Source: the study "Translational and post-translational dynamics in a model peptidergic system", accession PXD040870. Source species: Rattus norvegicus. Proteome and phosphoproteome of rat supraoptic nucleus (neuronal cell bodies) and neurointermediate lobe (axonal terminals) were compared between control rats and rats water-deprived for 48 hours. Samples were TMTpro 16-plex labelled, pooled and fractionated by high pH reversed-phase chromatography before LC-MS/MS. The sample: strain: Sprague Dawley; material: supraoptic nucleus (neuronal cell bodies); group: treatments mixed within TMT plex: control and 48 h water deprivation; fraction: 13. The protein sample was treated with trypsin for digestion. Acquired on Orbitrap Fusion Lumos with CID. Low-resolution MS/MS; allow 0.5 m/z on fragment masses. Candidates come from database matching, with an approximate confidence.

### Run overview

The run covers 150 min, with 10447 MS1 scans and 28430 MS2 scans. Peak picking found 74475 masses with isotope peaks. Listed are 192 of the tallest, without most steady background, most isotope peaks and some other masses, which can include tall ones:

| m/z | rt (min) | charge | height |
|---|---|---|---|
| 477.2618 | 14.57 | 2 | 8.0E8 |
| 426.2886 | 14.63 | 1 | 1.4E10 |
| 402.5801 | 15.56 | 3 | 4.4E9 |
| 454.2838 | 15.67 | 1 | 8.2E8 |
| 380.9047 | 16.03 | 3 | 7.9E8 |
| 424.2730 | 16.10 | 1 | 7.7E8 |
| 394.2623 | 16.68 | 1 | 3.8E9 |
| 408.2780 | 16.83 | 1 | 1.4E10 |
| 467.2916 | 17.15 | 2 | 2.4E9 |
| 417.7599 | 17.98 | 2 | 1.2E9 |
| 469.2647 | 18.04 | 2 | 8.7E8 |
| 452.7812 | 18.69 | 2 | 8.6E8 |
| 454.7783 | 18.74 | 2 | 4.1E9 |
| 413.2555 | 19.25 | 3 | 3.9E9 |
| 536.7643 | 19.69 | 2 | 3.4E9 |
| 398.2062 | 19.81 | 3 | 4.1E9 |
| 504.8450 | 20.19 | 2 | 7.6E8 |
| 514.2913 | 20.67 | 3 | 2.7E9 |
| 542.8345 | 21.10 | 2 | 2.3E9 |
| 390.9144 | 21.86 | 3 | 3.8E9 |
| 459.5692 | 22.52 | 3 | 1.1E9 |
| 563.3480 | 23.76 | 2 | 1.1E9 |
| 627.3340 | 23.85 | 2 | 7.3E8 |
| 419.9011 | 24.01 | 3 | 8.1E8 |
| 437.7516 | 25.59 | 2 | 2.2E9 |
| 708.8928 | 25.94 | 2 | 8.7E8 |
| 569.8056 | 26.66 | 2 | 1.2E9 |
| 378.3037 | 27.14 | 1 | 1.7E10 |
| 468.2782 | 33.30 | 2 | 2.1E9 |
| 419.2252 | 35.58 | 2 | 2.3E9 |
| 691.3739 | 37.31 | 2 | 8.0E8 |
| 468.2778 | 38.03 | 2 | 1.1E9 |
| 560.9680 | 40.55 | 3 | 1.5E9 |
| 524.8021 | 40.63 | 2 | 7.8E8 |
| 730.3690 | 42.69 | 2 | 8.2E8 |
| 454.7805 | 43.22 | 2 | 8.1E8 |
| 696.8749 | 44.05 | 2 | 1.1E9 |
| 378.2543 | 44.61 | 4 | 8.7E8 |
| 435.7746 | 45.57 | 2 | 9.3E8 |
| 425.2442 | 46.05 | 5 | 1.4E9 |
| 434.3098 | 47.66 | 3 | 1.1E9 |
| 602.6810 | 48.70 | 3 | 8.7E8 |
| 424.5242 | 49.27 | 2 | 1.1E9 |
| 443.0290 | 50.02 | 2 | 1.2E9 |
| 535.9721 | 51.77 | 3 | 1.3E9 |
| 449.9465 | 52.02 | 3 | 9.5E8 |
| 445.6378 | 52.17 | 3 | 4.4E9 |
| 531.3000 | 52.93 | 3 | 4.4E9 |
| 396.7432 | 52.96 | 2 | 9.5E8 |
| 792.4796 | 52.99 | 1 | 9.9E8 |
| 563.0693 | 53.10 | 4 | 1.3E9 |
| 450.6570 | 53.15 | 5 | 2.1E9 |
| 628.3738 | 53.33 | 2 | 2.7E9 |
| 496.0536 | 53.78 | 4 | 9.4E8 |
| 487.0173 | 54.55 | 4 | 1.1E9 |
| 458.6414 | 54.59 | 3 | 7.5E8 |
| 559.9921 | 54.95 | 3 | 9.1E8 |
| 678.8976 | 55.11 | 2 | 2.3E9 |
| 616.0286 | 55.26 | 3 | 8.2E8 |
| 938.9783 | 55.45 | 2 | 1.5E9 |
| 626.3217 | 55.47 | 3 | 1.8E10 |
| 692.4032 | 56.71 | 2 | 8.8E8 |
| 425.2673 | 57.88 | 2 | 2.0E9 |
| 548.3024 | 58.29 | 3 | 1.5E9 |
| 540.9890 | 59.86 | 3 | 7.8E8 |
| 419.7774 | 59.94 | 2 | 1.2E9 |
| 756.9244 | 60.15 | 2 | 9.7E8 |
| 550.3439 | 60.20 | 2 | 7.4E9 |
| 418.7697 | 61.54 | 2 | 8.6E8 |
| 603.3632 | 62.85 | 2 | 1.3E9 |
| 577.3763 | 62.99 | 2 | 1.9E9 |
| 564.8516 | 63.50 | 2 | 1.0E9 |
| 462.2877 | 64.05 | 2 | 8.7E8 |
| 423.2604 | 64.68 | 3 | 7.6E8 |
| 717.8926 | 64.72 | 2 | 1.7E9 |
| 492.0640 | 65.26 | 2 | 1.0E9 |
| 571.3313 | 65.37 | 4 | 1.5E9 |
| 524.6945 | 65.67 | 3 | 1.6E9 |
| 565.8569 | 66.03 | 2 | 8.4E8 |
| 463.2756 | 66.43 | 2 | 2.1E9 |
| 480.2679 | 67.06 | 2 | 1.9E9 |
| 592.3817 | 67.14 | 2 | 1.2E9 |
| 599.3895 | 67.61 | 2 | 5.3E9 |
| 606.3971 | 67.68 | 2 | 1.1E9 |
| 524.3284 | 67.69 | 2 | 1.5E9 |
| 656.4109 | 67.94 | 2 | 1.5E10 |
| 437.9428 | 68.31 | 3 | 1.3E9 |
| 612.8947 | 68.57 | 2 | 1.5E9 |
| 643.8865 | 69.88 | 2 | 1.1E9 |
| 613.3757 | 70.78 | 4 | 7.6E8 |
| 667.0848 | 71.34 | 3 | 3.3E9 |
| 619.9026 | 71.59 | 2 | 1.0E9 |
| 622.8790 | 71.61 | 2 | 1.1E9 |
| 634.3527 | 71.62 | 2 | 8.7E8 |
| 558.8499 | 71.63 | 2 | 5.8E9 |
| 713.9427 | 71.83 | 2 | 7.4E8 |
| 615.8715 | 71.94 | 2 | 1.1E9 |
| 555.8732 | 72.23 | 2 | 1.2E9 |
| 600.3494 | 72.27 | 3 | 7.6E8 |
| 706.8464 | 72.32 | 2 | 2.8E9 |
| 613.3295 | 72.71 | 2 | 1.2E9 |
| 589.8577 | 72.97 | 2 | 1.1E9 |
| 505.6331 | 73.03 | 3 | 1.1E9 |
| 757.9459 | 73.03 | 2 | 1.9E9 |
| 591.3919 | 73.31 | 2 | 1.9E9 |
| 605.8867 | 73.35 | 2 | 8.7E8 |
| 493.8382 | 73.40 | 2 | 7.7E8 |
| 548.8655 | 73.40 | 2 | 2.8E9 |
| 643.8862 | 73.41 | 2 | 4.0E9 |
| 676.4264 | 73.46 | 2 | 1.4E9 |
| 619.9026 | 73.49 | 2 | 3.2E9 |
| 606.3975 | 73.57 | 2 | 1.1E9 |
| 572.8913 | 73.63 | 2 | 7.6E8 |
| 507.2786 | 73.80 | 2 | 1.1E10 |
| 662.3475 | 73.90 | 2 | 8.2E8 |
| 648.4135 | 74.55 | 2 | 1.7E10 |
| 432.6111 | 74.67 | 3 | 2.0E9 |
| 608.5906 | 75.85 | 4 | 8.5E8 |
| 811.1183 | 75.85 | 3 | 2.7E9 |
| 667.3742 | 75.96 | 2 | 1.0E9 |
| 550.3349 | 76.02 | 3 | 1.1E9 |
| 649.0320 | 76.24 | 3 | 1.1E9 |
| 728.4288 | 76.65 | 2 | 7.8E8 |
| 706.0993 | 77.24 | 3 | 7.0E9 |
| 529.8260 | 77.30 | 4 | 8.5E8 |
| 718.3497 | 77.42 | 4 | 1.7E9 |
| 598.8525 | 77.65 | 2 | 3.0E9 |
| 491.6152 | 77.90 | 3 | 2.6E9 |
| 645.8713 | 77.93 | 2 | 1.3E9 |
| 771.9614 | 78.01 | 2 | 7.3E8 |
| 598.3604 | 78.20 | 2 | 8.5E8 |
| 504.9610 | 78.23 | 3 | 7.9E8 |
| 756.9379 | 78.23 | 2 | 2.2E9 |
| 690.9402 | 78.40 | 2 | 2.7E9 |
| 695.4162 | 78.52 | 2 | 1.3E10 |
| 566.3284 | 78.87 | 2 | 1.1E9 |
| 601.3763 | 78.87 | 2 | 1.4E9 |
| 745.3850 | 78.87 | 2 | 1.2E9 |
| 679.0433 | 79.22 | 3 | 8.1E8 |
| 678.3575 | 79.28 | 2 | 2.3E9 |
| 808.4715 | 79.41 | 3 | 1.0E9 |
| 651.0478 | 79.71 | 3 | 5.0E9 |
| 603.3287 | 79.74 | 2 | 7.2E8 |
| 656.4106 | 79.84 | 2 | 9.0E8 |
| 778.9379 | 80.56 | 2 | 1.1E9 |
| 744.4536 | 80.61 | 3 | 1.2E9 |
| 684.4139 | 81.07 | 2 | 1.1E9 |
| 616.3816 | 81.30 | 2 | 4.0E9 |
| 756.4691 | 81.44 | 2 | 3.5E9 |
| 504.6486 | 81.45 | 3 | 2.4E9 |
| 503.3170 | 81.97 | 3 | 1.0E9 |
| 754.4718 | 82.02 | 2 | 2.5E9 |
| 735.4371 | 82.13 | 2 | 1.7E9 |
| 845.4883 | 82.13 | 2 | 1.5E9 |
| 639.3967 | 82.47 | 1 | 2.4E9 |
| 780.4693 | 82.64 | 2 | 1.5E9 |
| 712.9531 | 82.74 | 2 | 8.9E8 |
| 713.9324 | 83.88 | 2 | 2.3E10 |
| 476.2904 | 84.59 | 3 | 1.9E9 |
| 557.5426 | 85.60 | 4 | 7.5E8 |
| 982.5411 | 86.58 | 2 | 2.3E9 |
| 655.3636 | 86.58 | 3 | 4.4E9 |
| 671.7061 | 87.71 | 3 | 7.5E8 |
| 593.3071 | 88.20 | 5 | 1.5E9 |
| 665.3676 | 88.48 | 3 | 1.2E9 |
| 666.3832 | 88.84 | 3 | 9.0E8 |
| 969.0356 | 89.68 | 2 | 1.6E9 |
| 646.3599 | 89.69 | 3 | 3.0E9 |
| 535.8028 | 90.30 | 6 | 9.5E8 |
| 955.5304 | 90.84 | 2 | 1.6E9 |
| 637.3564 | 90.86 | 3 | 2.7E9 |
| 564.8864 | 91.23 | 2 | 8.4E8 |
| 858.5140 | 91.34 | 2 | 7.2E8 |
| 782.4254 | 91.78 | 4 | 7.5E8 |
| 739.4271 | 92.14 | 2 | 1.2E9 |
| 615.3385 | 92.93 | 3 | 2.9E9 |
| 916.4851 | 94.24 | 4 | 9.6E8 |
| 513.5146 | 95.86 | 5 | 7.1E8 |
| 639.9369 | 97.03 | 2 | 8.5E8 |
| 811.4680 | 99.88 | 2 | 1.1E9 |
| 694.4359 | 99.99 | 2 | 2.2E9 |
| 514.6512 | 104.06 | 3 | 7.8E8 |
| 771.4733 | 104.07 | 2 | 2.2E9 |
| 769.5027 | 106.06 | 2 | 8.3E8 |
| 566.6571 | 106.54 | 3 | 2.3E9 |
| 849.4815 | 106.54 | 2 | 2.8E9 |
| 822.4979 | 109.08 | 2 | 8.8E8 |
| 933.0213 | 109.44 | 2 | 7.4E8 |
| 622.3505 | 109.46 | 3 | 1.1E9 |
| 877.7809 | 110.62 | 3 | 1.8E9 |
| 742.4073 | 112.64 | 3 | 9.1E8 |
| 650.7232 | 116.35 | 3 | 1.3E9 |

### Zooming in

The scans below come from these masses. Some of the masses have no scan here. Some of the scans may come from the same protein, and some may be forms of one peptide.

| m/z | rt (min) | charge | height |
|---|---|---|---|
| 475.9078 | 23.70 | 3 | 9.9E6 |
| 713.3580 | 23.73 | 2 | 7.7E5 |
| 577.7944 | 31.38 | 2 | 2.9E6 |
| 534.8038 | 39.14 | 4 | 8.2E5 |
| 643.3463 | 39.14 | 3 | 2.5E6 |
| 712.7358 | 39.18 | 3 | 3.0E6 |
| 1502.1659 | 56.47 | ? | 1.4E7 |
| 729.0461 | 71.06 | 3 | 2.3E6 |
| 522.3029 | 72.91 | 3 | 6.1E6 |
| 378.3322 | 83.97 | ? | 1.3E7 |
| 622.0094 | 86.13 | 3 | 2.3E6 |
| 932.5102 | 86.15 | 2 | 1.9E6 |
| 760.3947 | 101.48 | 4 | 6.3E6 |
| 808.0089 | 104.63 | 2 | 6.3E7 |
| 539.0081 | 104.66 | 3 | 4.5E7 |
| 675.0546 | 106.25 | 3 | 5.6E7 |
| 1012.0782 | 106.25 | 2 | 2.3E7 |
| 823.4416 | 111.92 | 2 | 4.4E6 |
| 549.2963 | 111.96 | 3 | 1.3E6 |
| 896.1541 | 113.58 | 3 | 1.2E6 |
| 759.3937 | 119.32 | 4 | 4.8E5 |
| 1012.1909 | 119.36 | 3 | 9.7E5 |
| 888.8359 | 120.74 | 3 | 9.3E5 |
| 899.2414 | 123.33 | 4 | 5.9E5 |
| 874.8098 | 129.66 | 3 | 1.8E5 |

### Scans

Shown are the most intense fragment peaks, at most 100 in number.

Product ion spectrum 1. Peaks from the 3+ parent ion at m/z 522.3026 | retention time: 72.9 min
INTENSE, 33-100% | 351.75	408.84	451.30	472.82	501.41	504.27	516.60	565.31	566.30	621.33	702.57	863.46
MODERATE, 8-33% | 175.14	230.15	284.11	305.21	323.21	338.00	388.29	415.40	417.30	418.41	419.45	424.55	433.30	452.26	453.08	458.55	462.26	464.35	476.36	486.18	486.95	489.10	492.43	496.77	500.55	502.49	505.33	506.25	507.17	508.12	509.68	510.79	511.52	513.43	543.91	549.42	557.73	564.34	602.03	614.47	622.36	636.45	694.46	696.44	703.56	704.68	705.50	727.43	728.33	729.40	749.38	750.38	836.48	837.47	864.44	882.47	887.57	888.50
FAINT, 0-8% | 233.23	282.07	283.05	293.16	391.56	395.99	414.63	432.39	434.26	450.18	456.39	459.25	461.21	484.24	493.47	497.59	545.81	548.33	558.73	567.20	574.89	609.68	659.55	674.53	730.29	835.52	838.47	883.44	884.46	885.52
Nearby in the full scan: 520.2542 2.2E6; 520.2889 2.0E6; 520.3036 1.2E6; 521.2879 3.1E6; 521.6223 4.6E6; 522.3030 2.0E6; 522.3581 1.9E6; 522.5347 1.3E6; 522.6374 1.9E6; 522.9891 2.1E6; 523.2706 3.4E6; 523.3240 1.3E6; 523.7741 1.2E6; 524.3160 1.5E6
Putative peptide: (+304.21)-FLHNQGIIYR
ID confidence: 99%
Annotated peaks: y1 = 175.14, b3²⁺ = 351.75, b4²⁺ = 408.84, y7²⁺ = 432.39, y3 = 451.30, b5²⁺ = 472.82, b6²⁺ = 501.41, parent-H2O³⁺ = 516.60, b7²⁺ or y9²⁺ = 557.73, y4 = 564.34, b2 = 565.31, b2 isotope = 566.30, b8²⁺ = 614.47, y5 = 621.33, y5 isotope = 622.36, b3 = 702.57, y6 = 749.38, y6 isotope = 750.38, y7 = 863.46, y7 isotope = 864.44

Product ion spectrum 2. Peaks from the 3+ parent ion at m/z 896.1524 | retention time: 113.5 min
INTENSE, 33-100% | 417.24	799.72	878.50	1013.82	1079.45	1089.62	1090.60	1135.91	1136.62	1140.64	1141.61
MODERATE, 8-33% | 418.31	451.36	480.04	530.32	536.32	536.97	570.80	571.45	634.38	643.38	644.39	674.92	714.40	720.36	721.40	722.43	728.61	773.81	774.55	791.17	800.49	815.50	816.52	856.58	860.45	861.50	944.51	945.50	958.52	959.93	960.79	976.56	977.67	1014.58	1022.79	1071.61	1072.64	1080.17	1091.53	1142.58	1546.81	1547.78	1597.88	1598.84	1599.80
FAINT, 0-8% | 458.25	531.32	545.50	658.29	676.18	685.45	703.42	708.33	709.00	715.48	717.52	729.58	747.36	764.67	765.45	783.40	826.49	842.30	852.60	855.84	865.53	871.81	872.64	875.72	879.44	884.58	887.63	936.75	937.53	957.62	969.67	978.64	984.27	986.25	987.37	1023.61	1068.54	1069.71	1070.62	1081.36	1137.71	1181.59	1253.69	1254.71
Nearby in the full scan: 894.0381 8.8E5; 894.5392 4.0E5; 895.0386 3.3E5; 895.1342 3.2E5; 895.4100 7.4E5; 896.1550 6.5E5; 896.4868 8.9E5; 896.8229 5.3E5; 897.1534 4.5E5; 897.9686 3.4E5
Putative peptide: (+304.21)-LSESPASLPSC(+57.02)LPVETALINQR
ID confidence: 99%
Annotated peaks: y3 = 417.24, y4 = 530.32, y4 isotope = 531.32, y10²⁺ = 570.80, b3 = 634.38, y5 = 643.38, y5 isotope = 644.39, b4-H2O = 703.42, b11-H2O²⁺ = 708.33, y6 = 714.40, y6 isotope = 715.48, b11²⁺ = 717.52, b4 = 721.40, b4 isotope = 722.43, b12²⁺ = 773.81, y14²⁺ = 799.72, y7 = 815.50, y8 = 944.51, b7-H2O = 958.52, b7 = 976.56, b7 isotope = 977.67, b17-H2O²⁺ = 1013.82, b17²⁺ = 1022.79, b8-H2O = 1071.61, b8-H2O isotope = 1072.64, b18²⁺ = 1079.45, b8 = 1089.62, b8 isotope = 1090.60, b19²⁺ = 1135.91, y10 = 1140.64, y10 isotope = 1141.61, y11 = 1253.69, b12 = 1546.81, b12 isotope = 1547.78, y14 = 1597.88, y14 isotope = 1598.84

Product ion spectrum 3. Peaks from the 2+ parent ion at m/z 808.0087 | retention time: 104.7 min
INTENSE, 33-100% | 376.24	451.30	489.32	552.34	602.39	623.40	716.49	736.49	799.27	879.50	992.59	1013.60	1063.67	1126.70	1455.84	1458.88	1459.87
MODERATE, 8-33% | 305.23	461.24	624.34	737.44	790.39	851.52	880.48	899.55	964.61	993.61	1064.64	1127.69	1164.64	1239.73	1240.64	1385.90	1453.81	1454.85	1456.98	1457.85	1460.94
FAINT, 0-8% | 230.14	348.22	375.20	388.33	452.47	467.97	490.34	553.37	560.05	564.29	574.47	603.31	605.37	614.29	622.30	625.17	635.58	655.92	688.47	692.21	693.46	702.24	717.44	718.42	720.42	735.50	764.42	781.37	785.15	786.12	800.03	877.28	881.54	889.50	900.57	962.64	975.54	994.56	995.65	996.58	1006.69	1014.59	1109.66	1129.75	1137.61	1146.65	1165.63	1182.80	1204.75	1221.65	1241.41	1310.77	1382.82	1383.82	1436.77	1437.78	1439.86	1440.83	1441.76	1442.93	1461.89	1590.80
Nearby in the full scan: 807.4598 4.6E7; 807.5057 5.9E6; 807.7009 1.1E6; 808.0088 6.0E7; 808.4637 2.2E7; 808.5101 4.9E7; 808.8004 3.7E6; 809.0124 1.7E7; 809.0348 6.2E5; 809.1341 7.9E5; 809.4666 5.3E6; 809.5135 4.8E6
Putative peptide: (+304.21)-AILNYIATK(+304.21)
ID confidence: 99%
Annotated peaks: a1 = 348.22, b1 = 376.24, y1 = 451.30, y1 isotope = 452.47, a2 = 461.24, b2 = 489.32, b2 isotope = 490.34, y2 = 552.34, y2 isotope = 553.37, a3 = 574.47, b3 = 602.39, b3 isotope = 603.31, y3-H2O = 605.37, y3 = 623.40, y3 isotope = 624.34, a4 = 688.47, b4 = 716.49, b4 isotope = 717.44, y4-H2O = 718.42, y4 = 736.49, y4 isotope = 737.44, parent-H2O²⁺ = 799.27, a5 = 851.52, b5 = 879.50, b5 isotope = 880.48, y5 = 899.55, y5 isotope = 900.57, a6 = 964.61, b6-NH3 = 975.54, b6 = 992.59, b6 isotope = 993.61, y6-NH3 = 996.58, y6 = 1013.60, y6 isotope = 1014.59, b7 = 1063.67, b7 isotope = 1064.64, y7-NH3 = 1109.66, y7 = 1126.70, y7 isotope = 1127.69, b8-H2O = 1146.65, b8 = 1164.64, b8 isotope = 1165.63, y8-H2O = 1221.65, y8 = 1239.73, y8 isotope = 1240.64

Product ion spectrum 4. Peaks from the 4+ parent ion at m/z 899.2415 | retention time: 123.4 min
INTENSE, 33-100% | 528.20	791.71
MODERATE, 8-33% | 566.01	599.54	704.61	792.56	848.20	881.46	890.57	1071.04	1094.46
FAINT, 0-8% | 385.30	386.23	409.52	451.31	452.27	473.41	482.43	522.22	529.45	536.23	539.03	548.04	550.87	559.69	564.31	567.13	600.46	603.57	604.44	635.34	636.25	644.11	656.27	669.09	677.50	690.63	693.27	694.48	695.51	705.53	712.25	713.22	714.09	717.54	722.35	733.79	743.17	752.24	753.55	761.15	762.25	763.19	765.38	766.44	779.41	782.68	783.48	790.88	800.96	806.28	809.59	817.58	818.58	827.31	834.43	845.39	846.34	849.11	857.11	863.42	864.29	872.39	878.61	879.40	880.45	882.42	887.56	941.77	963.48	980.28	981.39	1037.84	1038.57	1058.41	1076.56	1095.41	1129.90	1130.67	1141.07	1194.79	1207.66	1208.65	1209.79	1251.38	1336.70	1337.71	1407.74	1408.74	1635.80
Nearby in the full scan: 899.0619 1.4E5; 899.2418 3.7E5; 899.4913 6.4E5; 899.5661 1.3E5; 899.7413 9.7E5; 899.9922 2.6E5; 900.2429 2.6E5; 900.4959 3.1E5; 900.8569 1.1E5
Putative peptide: (+304.21)-DGSASGTTLLEALDC(+47.98)ILPPTRPTDK(+304.21)PLR
ID confidence: 85%
Annotated peaks: y3 = 385.30, y3 isotope = 386.23, b3 = 564.31, y7²⁺ = 566.01, b4 = 635.34, b4 isotope = 636.25, y8²⁺ = 644.11, b12²⁺ = 704.61, b5 = 722.35, y11²⁺ = 791.71, y4 = 817.58, y4 isotope = 818.58, y12²⁺ = 848.20, b7 = 880.45, y14²⁺ = 980.28, b25³⁺ = 1071.04, y16²⁺ or b9 = 1094.46, b10 = 1207.66, b10 isotope = 1208.65, b11 = 1336.70, b11 isotope = 1337.71, b12 = 1407.74, b12 isotope = 1408.74

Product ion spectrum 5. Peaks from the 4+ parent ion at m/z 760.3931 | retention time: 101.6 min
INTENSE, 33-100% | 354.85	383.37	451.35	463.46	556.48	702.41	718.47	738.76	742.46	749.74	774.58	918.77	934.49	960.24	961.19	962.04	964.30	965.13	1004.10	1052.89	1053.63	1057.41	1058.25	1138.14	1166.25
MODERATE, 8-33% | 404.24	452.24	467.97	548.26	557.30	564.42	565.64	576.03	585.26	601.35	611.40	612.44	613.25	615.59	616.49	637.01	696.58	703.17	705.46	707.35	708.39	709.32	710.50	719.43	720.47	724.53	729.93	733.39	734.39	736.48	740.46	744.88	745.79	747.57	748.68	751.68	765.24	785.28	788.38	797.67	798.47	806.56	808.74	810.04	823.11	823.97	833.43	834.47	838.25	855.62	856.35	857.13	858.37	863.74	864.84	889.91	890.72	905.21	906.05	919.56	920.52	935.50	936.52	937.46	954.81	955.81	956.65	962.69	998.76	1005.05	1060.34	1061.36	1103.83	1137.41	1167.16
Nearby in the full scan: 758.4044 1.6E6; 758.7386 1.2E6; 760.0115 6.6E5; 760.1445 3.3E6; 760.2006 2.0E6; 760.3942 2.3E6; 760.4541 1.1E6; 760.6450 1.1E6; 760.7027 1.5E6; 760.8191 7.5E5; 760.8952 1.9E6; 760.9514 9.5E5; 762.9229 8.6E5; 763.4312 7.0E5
Putative peptide: (+304.21)-VVN(+0.98)SETPVVVDFHAQWC(+57.02)GPC(+57.02)K(+304.21)
ID confidence: 60%
Close rivals: (+304.21)-VVNSETPVVVDFHAQWC(+57.02)GPC(+57.02)K(+304.21) with an M+1 precursor 15%; (+304.21)-VVNSETPVVVDFHAQ(+0.98)WC(+57.02)GPC(+57.02)K(+304.21) 15%
Annotated peaks, assuming the first: y3²⁺ = 354.85, y4²⁺ = 383.37, b1 = 404.24, y1 = 451.35, y1 isotope = 452.24, y5²⁺ = 463.46, y6²⁺ = 556.48, b3-NH3 = 601.35, y2 = 611.40, y2 isotope = 612.44, y15³⁺ = 702.41, b4 = 705.46, y3 = 708.39, y3 isotope = 709.32, y4 = 765.24, y11²⁺ = 855.62, y12²⁺ = 905.21, y13²⁺ = 954.81, y14²⁺ = 1004.10, y15²⁺ = 1052.89, b16²⁺ = 1057.41, b18²⁺ = 1166.25

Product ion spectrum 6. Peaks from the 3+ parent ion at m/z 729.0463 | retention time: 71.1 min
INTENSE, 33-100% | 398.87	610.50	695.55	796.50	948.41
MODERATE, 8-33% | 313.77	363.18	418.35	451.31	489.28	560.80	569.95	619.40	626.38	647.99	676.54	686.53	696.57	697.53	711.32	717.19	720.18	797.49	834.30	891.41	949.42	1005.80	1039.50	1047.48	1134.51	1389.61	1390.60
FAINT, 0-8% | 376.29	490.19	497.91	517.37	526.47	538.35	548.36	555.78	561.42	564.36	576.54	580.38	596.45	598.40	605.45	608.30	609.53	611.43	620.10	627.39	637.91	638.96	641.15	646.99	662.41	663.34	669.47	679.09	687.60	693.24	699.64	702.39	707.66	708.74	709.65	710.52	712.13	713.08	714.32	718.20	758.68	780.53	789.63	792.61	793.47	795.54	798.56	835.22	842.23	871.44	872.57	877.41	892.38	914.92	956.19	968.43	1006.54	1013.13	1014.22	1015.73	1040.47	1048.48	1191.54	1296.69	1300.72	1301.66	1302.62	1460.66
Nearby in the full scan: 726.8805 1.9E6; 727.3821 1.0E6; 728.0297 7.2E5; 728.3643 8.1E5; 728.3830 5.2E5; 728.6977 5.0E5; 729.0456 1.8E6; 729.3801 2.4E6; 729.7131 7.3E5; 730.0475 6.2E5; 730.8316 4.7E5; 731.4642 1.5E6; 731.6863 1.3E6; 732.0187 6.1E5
Putative peptide: (+304.21)-ALHVAPTGSVGGPEC(+57.02)C(+57.02)LR
ID confidence: 99%
Annotated peaks: b3²⁺ = 313.77, b4²⁺ = 363.18, b1 = 376.29, b5²⁺ = 398.87, b2 = 489.28, b2 isotope = 490.19, b9²⁺ = 569.95, y11²⁺ = 596.45, a3 = 598.40, y4 = 608.30, b10-H2O²⁺ = 610.50, b10²⁺ = 619.40, b3 = 626.38, b3 isotope = 627.39, b11²⁺ = 647.99, b12²⁺ = 676.54, y13-H2O²⁺ = 686.53, y13²⁺ = 695.55, y5-NH3 = 720.18, b5 = 796.50, b5 isotope = 797.49, y6 = 834.30, y6 isotope = 835.22, y7 = 891.41, y7 isotope = 892.38, y8 = 948.41, b17²⁺ = 1005.80, y9 = 1047.48, y9 isotope = 1048.48, y10 = 1134.51, y11 = 1191.54, y13 = 1389.61, y13 isotope = 1390.60, y14 = 1460.66

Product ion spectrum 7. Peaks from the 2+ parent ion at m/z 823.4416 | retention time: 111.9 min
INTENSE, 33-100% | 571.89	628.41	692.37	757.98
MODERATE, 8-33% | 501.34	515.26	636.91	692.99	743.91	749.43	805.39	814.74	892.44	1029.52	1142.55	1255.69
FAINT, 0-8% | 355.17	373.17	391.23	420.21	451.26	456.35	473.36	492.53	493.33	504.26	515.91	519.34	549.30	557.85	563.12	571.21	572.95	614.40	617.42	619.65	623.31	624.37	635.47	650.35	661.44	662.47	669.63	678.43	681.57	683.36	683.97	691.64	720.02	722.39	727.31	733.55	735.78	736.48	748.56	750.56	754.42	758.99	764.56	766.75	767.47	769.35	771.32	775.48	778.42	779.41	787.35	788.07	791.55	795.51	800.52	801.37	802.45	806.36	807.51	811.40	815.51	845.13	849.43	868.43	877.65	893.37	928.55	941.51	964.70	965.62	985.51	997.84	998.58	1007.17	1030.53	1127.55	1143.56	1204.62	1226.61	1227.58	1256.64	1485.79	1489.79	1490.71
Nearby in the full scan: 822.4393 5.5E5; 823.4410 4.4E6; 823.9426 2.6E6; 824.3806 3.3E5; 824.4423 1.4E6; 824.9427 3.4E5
Putative peptide: (+304.21)-DVMQNHLLQML
ID confidence: 99%
Annotated peaks: y3-H2O = 373.17, b1 = 420.21, b2-H2O = 501.34, b6²⁺ = 515.26, b2 = 519.34, b7²⁺ = 571.89, b8²⁺ = 628.41, b3 = 650.35, b9²⁺ = 692.37, y6-H2O = 736.48, y6 = 754.42, b10²⁺ = 757.98, b4 = 778.42, b4 isotope = 779.41, parent-H2O²⁺ = 814.74, y7 = 868.43, b5 = 892.44, b5 isotope = 893.37, b6 = 1029.52, b6 isotope = 1030.53, b7 = 1142.55, b7 isotope = 1143.56, y10 = 1226.61, y10 isotope = 1227.58, b8 = 1255.69, b8 isotope = 1256.64

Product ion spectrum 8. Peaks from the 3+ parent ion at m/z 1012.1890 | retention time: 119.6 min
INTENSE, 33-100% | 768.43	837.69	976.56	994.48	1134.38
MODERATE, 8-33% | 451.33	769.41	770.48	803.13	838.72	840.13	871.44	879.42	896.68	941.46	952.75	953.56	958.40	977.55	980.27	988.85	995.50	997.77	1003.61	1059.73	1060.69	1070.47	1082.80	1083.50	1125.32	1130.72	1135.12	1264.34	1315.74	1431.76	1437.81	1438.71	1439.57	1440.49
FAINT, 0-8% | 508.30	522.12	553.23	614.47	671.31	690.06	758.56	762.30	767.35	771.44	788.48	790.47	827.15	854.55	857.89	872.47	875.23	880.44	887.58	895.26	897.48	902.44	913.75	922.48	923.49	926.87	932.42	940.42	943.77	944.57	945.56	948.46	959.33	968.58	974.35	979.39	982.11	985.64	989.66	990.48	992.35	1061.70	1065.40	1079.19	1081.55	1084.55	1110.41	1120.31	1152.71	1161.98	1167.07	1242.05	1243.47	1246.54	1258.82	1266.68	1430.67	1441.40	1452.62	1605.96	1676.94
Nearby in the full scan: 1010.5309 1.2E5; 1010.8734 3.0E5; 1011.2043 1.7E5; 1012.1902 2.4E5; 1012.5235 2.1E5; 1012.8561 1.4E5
Putative peptide: (+304.21)-TFC(+57.02)GTPDYIAPEIIAYQPYGK(+304.21) with a sodium ion in place of a proton (+21.982 Da) (unlocalised)
ID confidence: 90%
Annotated peaks: y1 = 451.33, y2 = 508.30, y3 = 671.31, y4 = 768.43, y4 isotope = 769.41, y11²⁺ = 803.13, b12²⁺ = 840.13, b5 = 871.44, b5 isotope = 872.47, y5-NH3 = 879.42, y5-NH3 isotope = 880.44, b13²⁺ = 896.68, b6 = 968.58, y14²⁺ = 976.56, b15²⁺ = 988.85, y6 = 1059.73, b16²⁺ = 1070.47, y16²⁺ = 1082.80, b7 = 1083.50, b7 isotope = 1084.55, y7 = 1130.72, b17²⁺ = 1134.38, b8 = 1246.54, b19²⁺ = 1264.34, b10 = 1430.67

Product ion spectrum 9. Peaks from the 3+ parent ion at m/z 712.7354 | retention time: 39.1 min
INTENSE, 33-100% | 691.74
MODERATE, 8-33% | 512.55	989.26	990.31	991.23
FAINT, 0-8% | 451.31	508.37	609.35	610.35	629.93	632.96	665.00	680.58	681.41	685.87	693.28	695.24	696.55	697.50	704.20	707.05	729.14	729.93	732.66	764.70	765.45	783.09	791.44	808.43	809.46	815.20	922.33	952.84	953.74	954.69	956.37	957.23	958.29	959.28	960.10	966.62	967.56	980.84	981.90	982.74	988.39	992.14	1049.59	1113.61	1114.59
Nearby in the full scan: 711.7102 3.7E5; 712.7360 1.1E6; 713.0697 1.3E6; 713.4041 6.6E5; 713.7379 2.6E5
Putative peptide: (+304.21)-GGGK(+304.21)DM(+15.99)SAQATGK(+304.21)
ID confidence: 90%
Annotated peaks: y2 = 508.37, b5²⁺ = 512.55, y3 = 609.35, y3 isotope = 610.35, b8²⁺ = 665.00, y4 = 680.58, y4 isotope = 681.41, b9²⁺ = 729.14, b10²⁺ = 764.70, b11²⁺ = 815.20

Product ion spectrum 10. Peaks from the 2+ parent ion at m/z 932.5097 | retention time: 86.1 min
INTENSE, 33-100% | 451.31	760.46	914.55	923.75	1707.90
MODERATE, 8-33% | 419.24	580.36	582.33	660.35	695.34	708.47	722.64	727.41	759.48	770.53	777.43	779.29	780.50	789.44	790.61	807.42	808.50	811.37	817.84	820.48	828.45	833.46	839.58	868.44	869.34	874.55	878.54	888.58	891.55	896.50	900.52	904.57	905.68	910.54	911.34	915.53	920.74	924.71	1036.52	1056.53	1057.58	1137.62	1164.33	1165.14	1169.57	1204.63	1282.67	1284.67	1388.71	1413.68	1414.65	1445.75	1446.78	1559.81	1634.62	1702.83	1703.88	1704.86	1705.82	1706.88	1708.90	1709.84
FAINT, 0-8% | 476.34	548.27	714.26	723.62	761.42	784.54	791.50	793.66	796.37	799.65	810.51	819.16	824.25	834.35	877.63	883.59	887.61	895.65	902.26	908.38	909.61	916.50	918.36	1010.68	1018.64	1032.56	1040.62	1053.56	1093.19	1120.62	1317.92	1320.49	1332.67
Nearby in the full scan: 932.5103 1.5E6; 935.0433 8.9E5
Putative peptide: (+304.21)-NGPSFQTTFEK(+304.21)
ID confidence: 99%
Annotated peaks: b1 = 419.24, y1 = 451.31, b2 = 476.34, y2 = 580.36, b4 = 660.35, y3 = 727.41, b5-H2O = 789.44, b5 = 807.42, y4-H2O = 810.51, y4 = 828.45, b6-NH3 = 918.36, parent-H2O²⁺ = 923.75, b7-H2O = 1018.64, b7 = 1036.52, y6-NH3 = 1040.62, y6 = 1057.58, b8-NH3 = 1120.62, b8 = 1137.62, y7 = 1204.63, b9 = 1284.67, y9 = 1388.71, b10 = 1413.68, b10 isotope = 1414.65, y10 = 1445.75, y10 isotope = 1446.78

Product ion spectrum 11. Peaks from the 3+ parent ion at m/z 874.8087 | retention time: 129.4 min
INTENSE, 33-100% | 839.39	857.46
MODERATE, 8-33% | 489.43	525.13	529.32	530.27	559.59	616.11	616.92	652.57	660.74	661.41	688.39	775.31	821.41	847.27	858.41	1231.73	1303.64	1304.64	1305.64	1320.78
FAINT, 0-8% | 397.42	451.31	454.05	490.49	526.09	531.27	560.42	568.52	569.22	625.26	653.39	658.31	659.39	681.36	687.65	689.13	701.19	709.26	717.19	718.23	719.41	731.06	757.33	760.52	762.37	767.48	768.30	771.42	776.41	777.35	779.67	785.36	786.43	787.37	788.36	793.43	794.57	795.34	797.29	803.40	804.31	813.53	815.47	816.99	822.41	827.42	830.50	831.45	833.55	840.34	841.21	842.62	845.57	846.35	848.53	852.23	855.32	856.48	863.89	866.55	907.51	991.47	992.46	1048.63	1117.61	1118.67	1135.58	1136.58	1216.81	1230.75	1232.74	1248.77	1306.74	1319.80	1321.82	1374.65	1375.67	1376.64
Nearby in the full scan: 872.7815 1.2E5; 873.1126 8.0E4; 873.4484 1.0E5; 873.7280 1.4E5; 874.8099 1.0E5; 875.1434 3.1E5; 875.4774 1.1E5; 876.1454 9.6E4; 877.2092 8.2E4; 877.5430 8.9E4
Putative peptide: (+304.21)-EVFLLAASIAPAGSGFEEPGTVR
ID confidence: 90%
Annotated peaks: b6²⁺ = 489.43, y5 = 529.32, y13²⁺ = 652.57, y6 = 658.31, b4 = 793.43, y9 = 991.47, y9 isotope = 992.46, b7 = 1048.63, b9 = 1248.77, y13 = 1303.64, b10 = 1319.80, y14 = 1374.65, y14 isotope = 1375.67

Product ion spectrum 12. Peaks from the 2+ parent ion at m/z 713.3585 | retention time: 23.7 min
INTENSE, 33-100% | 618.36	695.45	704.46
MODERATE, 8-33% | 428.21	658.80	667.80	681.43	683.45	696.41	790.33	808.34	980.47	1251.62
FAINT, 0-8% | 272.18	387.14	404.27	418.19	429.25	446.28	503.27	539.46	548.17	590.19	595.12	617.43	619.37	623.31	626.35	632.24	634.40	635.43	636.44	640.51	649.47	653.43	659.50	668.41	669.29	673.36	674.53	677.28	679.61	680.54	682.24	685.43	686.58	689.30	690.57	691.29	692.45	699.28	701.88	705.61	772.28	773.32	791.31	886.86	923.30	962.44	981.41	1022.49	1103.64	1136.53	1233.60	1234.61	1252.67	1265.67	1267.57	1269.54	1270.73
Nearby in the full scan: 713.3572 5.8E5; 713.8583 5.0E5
Putative peptide: (+304.21)-VVDSC(+57.02)DRDR
ID confidence: 99%
Annotated peaks: b1 = 404.27, y3-H2O = 428.21, y3 = 446.28, b2 = 503.27, b3 = 618.36, b3 isotope = 619.37, b8²⁺ = 626.35, parent-H2O²⁺ = 704.46, y6-H2O = 790.33, y6 = 808.34, b6 = 980.47, b6 isotope = 981.41, b8-H2O = 1233.60, b8 = 1251.62, b8 isotope = 1252.67

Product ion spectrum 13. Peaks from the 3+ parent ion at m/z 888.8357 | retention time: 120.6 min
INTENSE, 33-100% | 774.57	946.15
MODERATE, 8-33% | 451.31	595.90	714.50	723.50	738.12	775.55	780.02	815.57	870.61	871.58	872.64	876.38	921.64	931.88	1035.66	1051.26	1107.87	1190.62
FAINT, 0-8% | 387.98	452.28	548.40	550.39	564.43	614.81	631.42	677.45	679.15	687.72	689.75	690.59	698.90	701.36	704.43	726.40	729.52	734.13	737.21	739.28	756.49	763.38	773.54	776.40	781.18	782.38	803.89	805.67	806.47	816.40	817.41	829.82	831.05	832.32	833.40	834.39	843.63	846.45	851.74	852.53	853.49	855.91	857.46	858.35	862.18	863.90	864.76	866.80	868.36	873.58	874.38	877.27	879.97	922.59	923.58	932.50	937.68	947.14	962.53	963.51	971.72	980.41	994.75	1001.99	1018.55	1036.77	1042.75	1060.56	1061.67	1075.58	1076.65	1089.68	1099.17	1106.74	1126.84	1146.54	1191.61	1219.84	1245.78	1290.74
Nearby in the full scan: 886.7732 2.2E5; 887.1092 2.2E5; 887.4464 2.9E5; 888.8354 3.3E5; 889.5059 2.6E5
Putative peptide: (+304.21)-YHVEELDPSALANFPLLK(+304.21)
ID confidence: 99%
Annotated peaks: y1 = 451.31, y1 isotope = 452.28, y2 = 564.43, b7²⁺ = 595.90, y3 = 677.45, b3 = 704.43, b10-H2O²⁺ = 714.50, b10²⁺ = 723.50, y11²⁺ = 738.12, y4 = 774.57, y4 isotope = 775.55, b11²⁺ = 780.02, b12²⁺ = 815.57, b13²⁺ = 872.64, y5 = 921.64, y5 isotope = 922.59, b14²⁺ = 946.15, y6 = 1035.66, y6 isotope = 1036.77, b16²⁺ = 1051.26, b6 = 1075.58, b6 isotope = 1076.65, y7-NH3 = 1089.68, y7 = 1106.74, b17²⁺ = 1107.87, b7 = 1190.62, b7 isotope = 1191.61, y8 = 1219.84

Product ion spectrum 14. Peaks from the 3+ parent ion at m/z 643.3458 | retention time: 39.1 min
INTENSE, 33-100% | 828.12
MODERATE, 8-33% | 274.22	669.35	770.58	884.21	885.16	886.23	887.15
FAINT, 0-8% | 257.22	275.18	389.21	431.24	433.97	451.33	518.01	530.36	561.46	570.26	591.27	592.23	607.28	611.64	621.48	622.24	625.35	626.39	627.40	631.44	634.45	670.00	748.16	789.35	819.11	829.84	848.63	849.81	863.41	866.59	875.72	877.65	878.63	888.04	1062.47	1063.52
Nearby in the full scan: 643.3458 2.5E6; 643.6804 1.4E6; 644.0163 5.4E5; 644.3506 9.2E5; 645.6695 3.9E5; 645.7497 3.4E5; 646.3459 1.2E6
Putative peptide: (+304.21)-EK(+304.21)PASTDSDDVR
ID confidence: 99%
Annotated peaks: y2 = 274.22, y3 = 389.21, b2²⁺ = 433.97, y5 = 591.27, y5 isotope = 592.23, b7²⁺ = 669.35, y11²⁺ = 748.16, b9²⁺ = 770.58, b10-H2O²⁺ = 819.11, b10²⁺ = 828.12, b11²⁺ = 877.65, y10 = 1062.47, y10 isotope = 1063.52

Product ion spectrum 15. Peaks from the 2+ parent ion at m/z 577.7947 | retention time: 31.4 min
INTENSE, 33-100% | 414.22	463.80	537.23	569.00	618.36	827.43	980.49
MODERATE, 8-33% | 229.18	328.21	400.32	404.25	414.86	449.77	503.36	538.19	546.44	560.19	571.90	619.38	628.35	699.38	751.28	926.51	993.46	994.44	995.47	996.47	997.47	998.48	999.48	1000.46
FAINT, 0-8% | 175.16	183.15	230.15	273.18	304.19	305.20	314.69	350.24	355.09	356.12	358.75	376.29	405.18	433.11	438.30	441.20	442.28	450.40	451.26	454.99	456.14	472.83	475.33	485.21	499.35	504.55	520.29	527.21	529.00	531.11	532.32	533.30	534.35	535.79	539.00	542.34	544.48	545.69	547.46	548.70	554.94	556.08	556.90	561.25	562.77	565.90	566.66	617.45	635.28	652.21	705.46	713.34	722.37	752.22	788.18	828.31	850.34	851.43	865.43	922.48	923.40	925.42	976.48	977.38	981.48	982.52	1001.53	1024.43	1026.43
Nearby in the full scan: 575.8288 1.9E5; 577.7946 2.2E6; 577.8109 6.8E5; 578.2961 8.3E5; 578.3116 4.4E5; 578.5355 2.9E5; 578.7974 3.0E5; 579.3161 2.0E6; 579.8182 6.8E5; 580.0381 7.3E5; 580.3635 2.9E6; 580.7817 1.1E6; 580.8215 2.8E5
Against scan 12, the neutral mass is about 271.13 Da lighter. The peaks in common include that scan's b1, b2, b3 and b6. Shifted by that mass: that scan's y3 to 175.16 (y1 here), y6 to 537.23 (y4 here).
Putative peptide: (+304.21)-VVDSC(+57.02)DR
ID confidence: 99%
Annotated peaks: y1 = 175.16, a1 = 376.29, b1 = 404.25, b1 isotope = 405.18, a2 = 475.33, b2 = 503.36, b2 isotope = 504.55, y4 = 537.23, y4 isotope = 538.19, parent-H2O²⁺ = 569.00, b3 = 618.36, b3 isotope = 619.38, y5 = 652.21, b4 = 705.46, y6 = 751.28, y6 isotope = 752.22, b5 = 865.43, b6 = 980.49, b6 isotope = 981.48

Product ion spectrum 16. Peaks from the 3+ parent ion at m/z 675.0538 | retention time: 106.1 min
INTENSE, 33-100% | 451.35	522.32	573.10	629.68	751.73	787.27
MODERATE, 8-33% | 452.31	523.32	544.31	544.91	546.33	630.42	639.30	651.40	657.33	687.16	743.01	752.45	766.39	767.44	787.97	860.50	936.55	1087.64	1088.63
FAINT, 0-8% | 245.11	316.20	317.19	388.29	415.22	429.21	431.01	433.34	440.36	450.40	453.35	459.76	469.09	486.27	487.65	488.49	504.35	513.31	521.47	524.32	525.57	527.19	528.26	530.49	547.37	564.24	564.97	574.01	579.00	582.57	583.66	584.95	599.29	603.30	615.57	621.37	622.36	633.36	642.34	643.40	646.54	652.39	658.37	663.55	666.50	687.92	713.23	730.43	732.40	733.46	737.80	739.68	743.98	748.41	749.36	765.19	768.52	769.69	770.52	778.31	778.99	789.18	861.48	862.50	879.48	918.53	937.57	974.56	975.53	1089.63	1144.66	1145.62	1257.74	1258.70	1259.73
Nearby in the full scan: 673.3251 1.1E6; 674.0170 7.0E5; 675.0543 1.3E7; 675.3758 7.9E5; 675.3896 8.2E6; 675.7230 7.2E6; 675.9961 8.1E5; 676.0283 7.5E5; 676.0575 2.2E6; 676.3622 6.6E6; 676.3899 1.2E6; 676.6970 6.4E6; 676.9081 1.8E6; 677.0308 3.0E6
Putative peptide: (+304.21)-QIWQNLGLDEAK(+304.21)
ID confidence: 99%
Annotated peaks: y1 = 451.35, y1 isotope = 452.31, y2-H2O = 504.35, y2 = 522.32, y2 isotope = 523.32, b6²⁺ = 544.31, b2 = 546.33, b2 isotope = 547.37, b7²⁺ = 573.10, b8²⁺ = 629.68, y3-H2O = 633.36, y9²⁺ = 646.54, y3 = 651.40, y3 isotope = 652.39, b9²⁺ = 687.16, b3 = 732.40, y4-H2O = 748.41, b10²⁺ = 751.73, y4 = 766.39, y4 isotope = 767.44, b11²⁺ = 787.27, b4 = 860.50, y5 = 879.48, y6 = 936.55, y6 isotope = 937.57, b5 = 974.56, b5 isotope = 975.53, b6 = 1087.64, b7 = 1144.66, b8 = 1257.74

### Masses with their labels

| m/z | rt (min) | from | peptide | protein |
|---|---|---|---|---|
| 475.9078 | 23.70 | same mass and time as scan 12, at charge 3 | (+304.21)-VVDSC(+57.02)DRDR | Arl1 |
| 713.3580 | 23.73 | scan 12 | (+304.21)-VVDSC(+57.02)DRDR | Arl1 |
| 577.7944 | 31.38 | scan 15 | (+304.21)-VVDSC(+57.02)DR | Arl1 |
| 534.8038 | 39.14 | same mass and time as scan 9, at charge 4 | (+304.21)-GGGK(+304.21)DM(+15.99)SAQATGK(+304.21) | Aars1 |
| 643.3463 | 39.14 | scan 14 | (+304.21)-EK(+304.21)PASTDSDDVR | G6pdx |
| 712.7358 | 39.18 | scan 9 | (+304.21)-GGGK(+304.21)DM(+15.99)SAQATGK(+304.21) | Aars1 |
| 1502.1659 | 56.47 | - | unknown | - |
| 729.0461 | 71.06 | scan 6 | (+304.21)-ALHVAPTGSVGGPEC(+57.02)C(+57.02)LR | Atg2a |
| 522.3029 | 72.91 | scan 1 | (+304.21)-FLHNQGIIYR | Prkcg |
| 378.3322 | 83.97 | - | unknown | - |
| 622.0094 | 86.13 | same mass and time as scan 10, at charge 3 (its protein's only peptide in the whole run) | (+304.21)-NGPSFQTTFEK(+304.21) | Vps13c (rests on one peptide) |
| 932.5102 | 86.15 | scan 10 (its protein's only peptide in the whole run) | (+304.21)-NGPSFQTTFEK(+304.21) | Vps13c (rests on one peptide) |
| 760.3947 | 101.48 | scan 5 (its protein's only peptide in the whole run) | (+304.21)-VVN(+0.98)SETPVVVDFHAQWC(+57.02)GPC(+57.02)K(+304.21) (modification uncertain) | Txn2 (rests on one peptide) |
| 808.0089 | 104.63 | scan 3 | (+304.21)-AILNYIATK(+304.21) | Gsta3 (or a close relative) |
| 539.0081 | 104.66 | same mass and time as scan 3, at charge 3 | (+304.21)-AILNYIATK(+304.21) | Gsta3 (or a close relative) |
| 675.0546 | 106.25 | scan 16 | (+304.21)-QIWQNLGLDEAK(+304.21) | Aars1 |
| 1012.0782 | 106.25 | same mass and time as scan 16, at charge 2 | (+304.21)-QIWQNLGLDEAK(+304.21) | Aars1 |
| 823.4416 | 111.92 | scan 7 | (+304.21)-DVMQNHLLQML | G6pdx |
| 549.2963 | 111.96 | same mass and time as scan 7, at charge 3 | (+304.21)-DVMQNHLLQML | G6pdx |
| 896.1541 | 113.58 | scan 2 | (+304.21)-LSESPASLPSC(+57.02)LPVETALINQR | Atg2a |
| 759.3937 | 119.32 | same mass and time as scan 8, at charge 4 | (+304.21)-TFC(+57.02)GTPDYIAPEIIAYQPYGK(+304.21) with a sodium ion in place of a proton (+21.982 Da); the site is not settled | Prkcg (or a close relative) |
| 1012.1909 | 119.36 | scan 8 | (+304.21)-TFC(+57.02)GTPDYIAPEIIAYQPYGK(+304.21) and a sodium ion in place of a proton (+21.982 Da), position not fixed by the fragments | Prkcg (or a close relative) |
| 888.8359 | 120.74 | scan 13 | (+304.21)-YHVEELDPSALANFPLLK(+304.21) | Gsta3 |
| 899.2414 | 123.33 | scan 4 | (+304.21)-DGSASGTTLLEALDC(+47.98)ILPPTRPTDK(+304.21)PLR | Eef1a1 |
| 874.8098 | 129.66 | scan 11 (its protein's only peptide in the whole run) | (+304.21)-EVFLLAASIAPAGSGFEEPGTVR | Arl10 (rests on one peptide) |

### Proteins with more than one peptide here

- Scans 1 and 8: 2 peptides of Protein kinase C gamma type (Prkcg, P63319). These scans cover residues 470-479 and 514-534 of its 697 residues. 1 of the peptides could also come from a close relative.
- Scans 2 and 6: 2 peptides of Autophagy related 2A (Atg2a, A0A8I6A310). These scans cover residues 1268-1289 and 1570-1587 of its 1944 residues.
- Scans 3 and 13: 2 peptides of Glutathione S-transferase alpha-3 (Gsta3, P04904). These scans cover residues 70-78 and 165-182 of its 221 residues. 1 of the peptides could also come from a close relative.
- Scans 7 and 14: 2 peptides of Glucose-6-phosphate 1-dehydrogenase (G6pdx, P05370). These scans cover residues 258-268 and 274-285 of its 515 residues.
- Scans 9 and 16: 2 peptides of Alanine--tRNA ligase, cytoplasmic (Aars1, P50475). These scans cover residues 154-165 and 931-943 of its 968 residues.
- Scans 12 and 15: 2 peptides of ADP-ribosylation factor-like protein 1 (Arl1, P61212). These scans cover residues 91-99 of its 181 residues.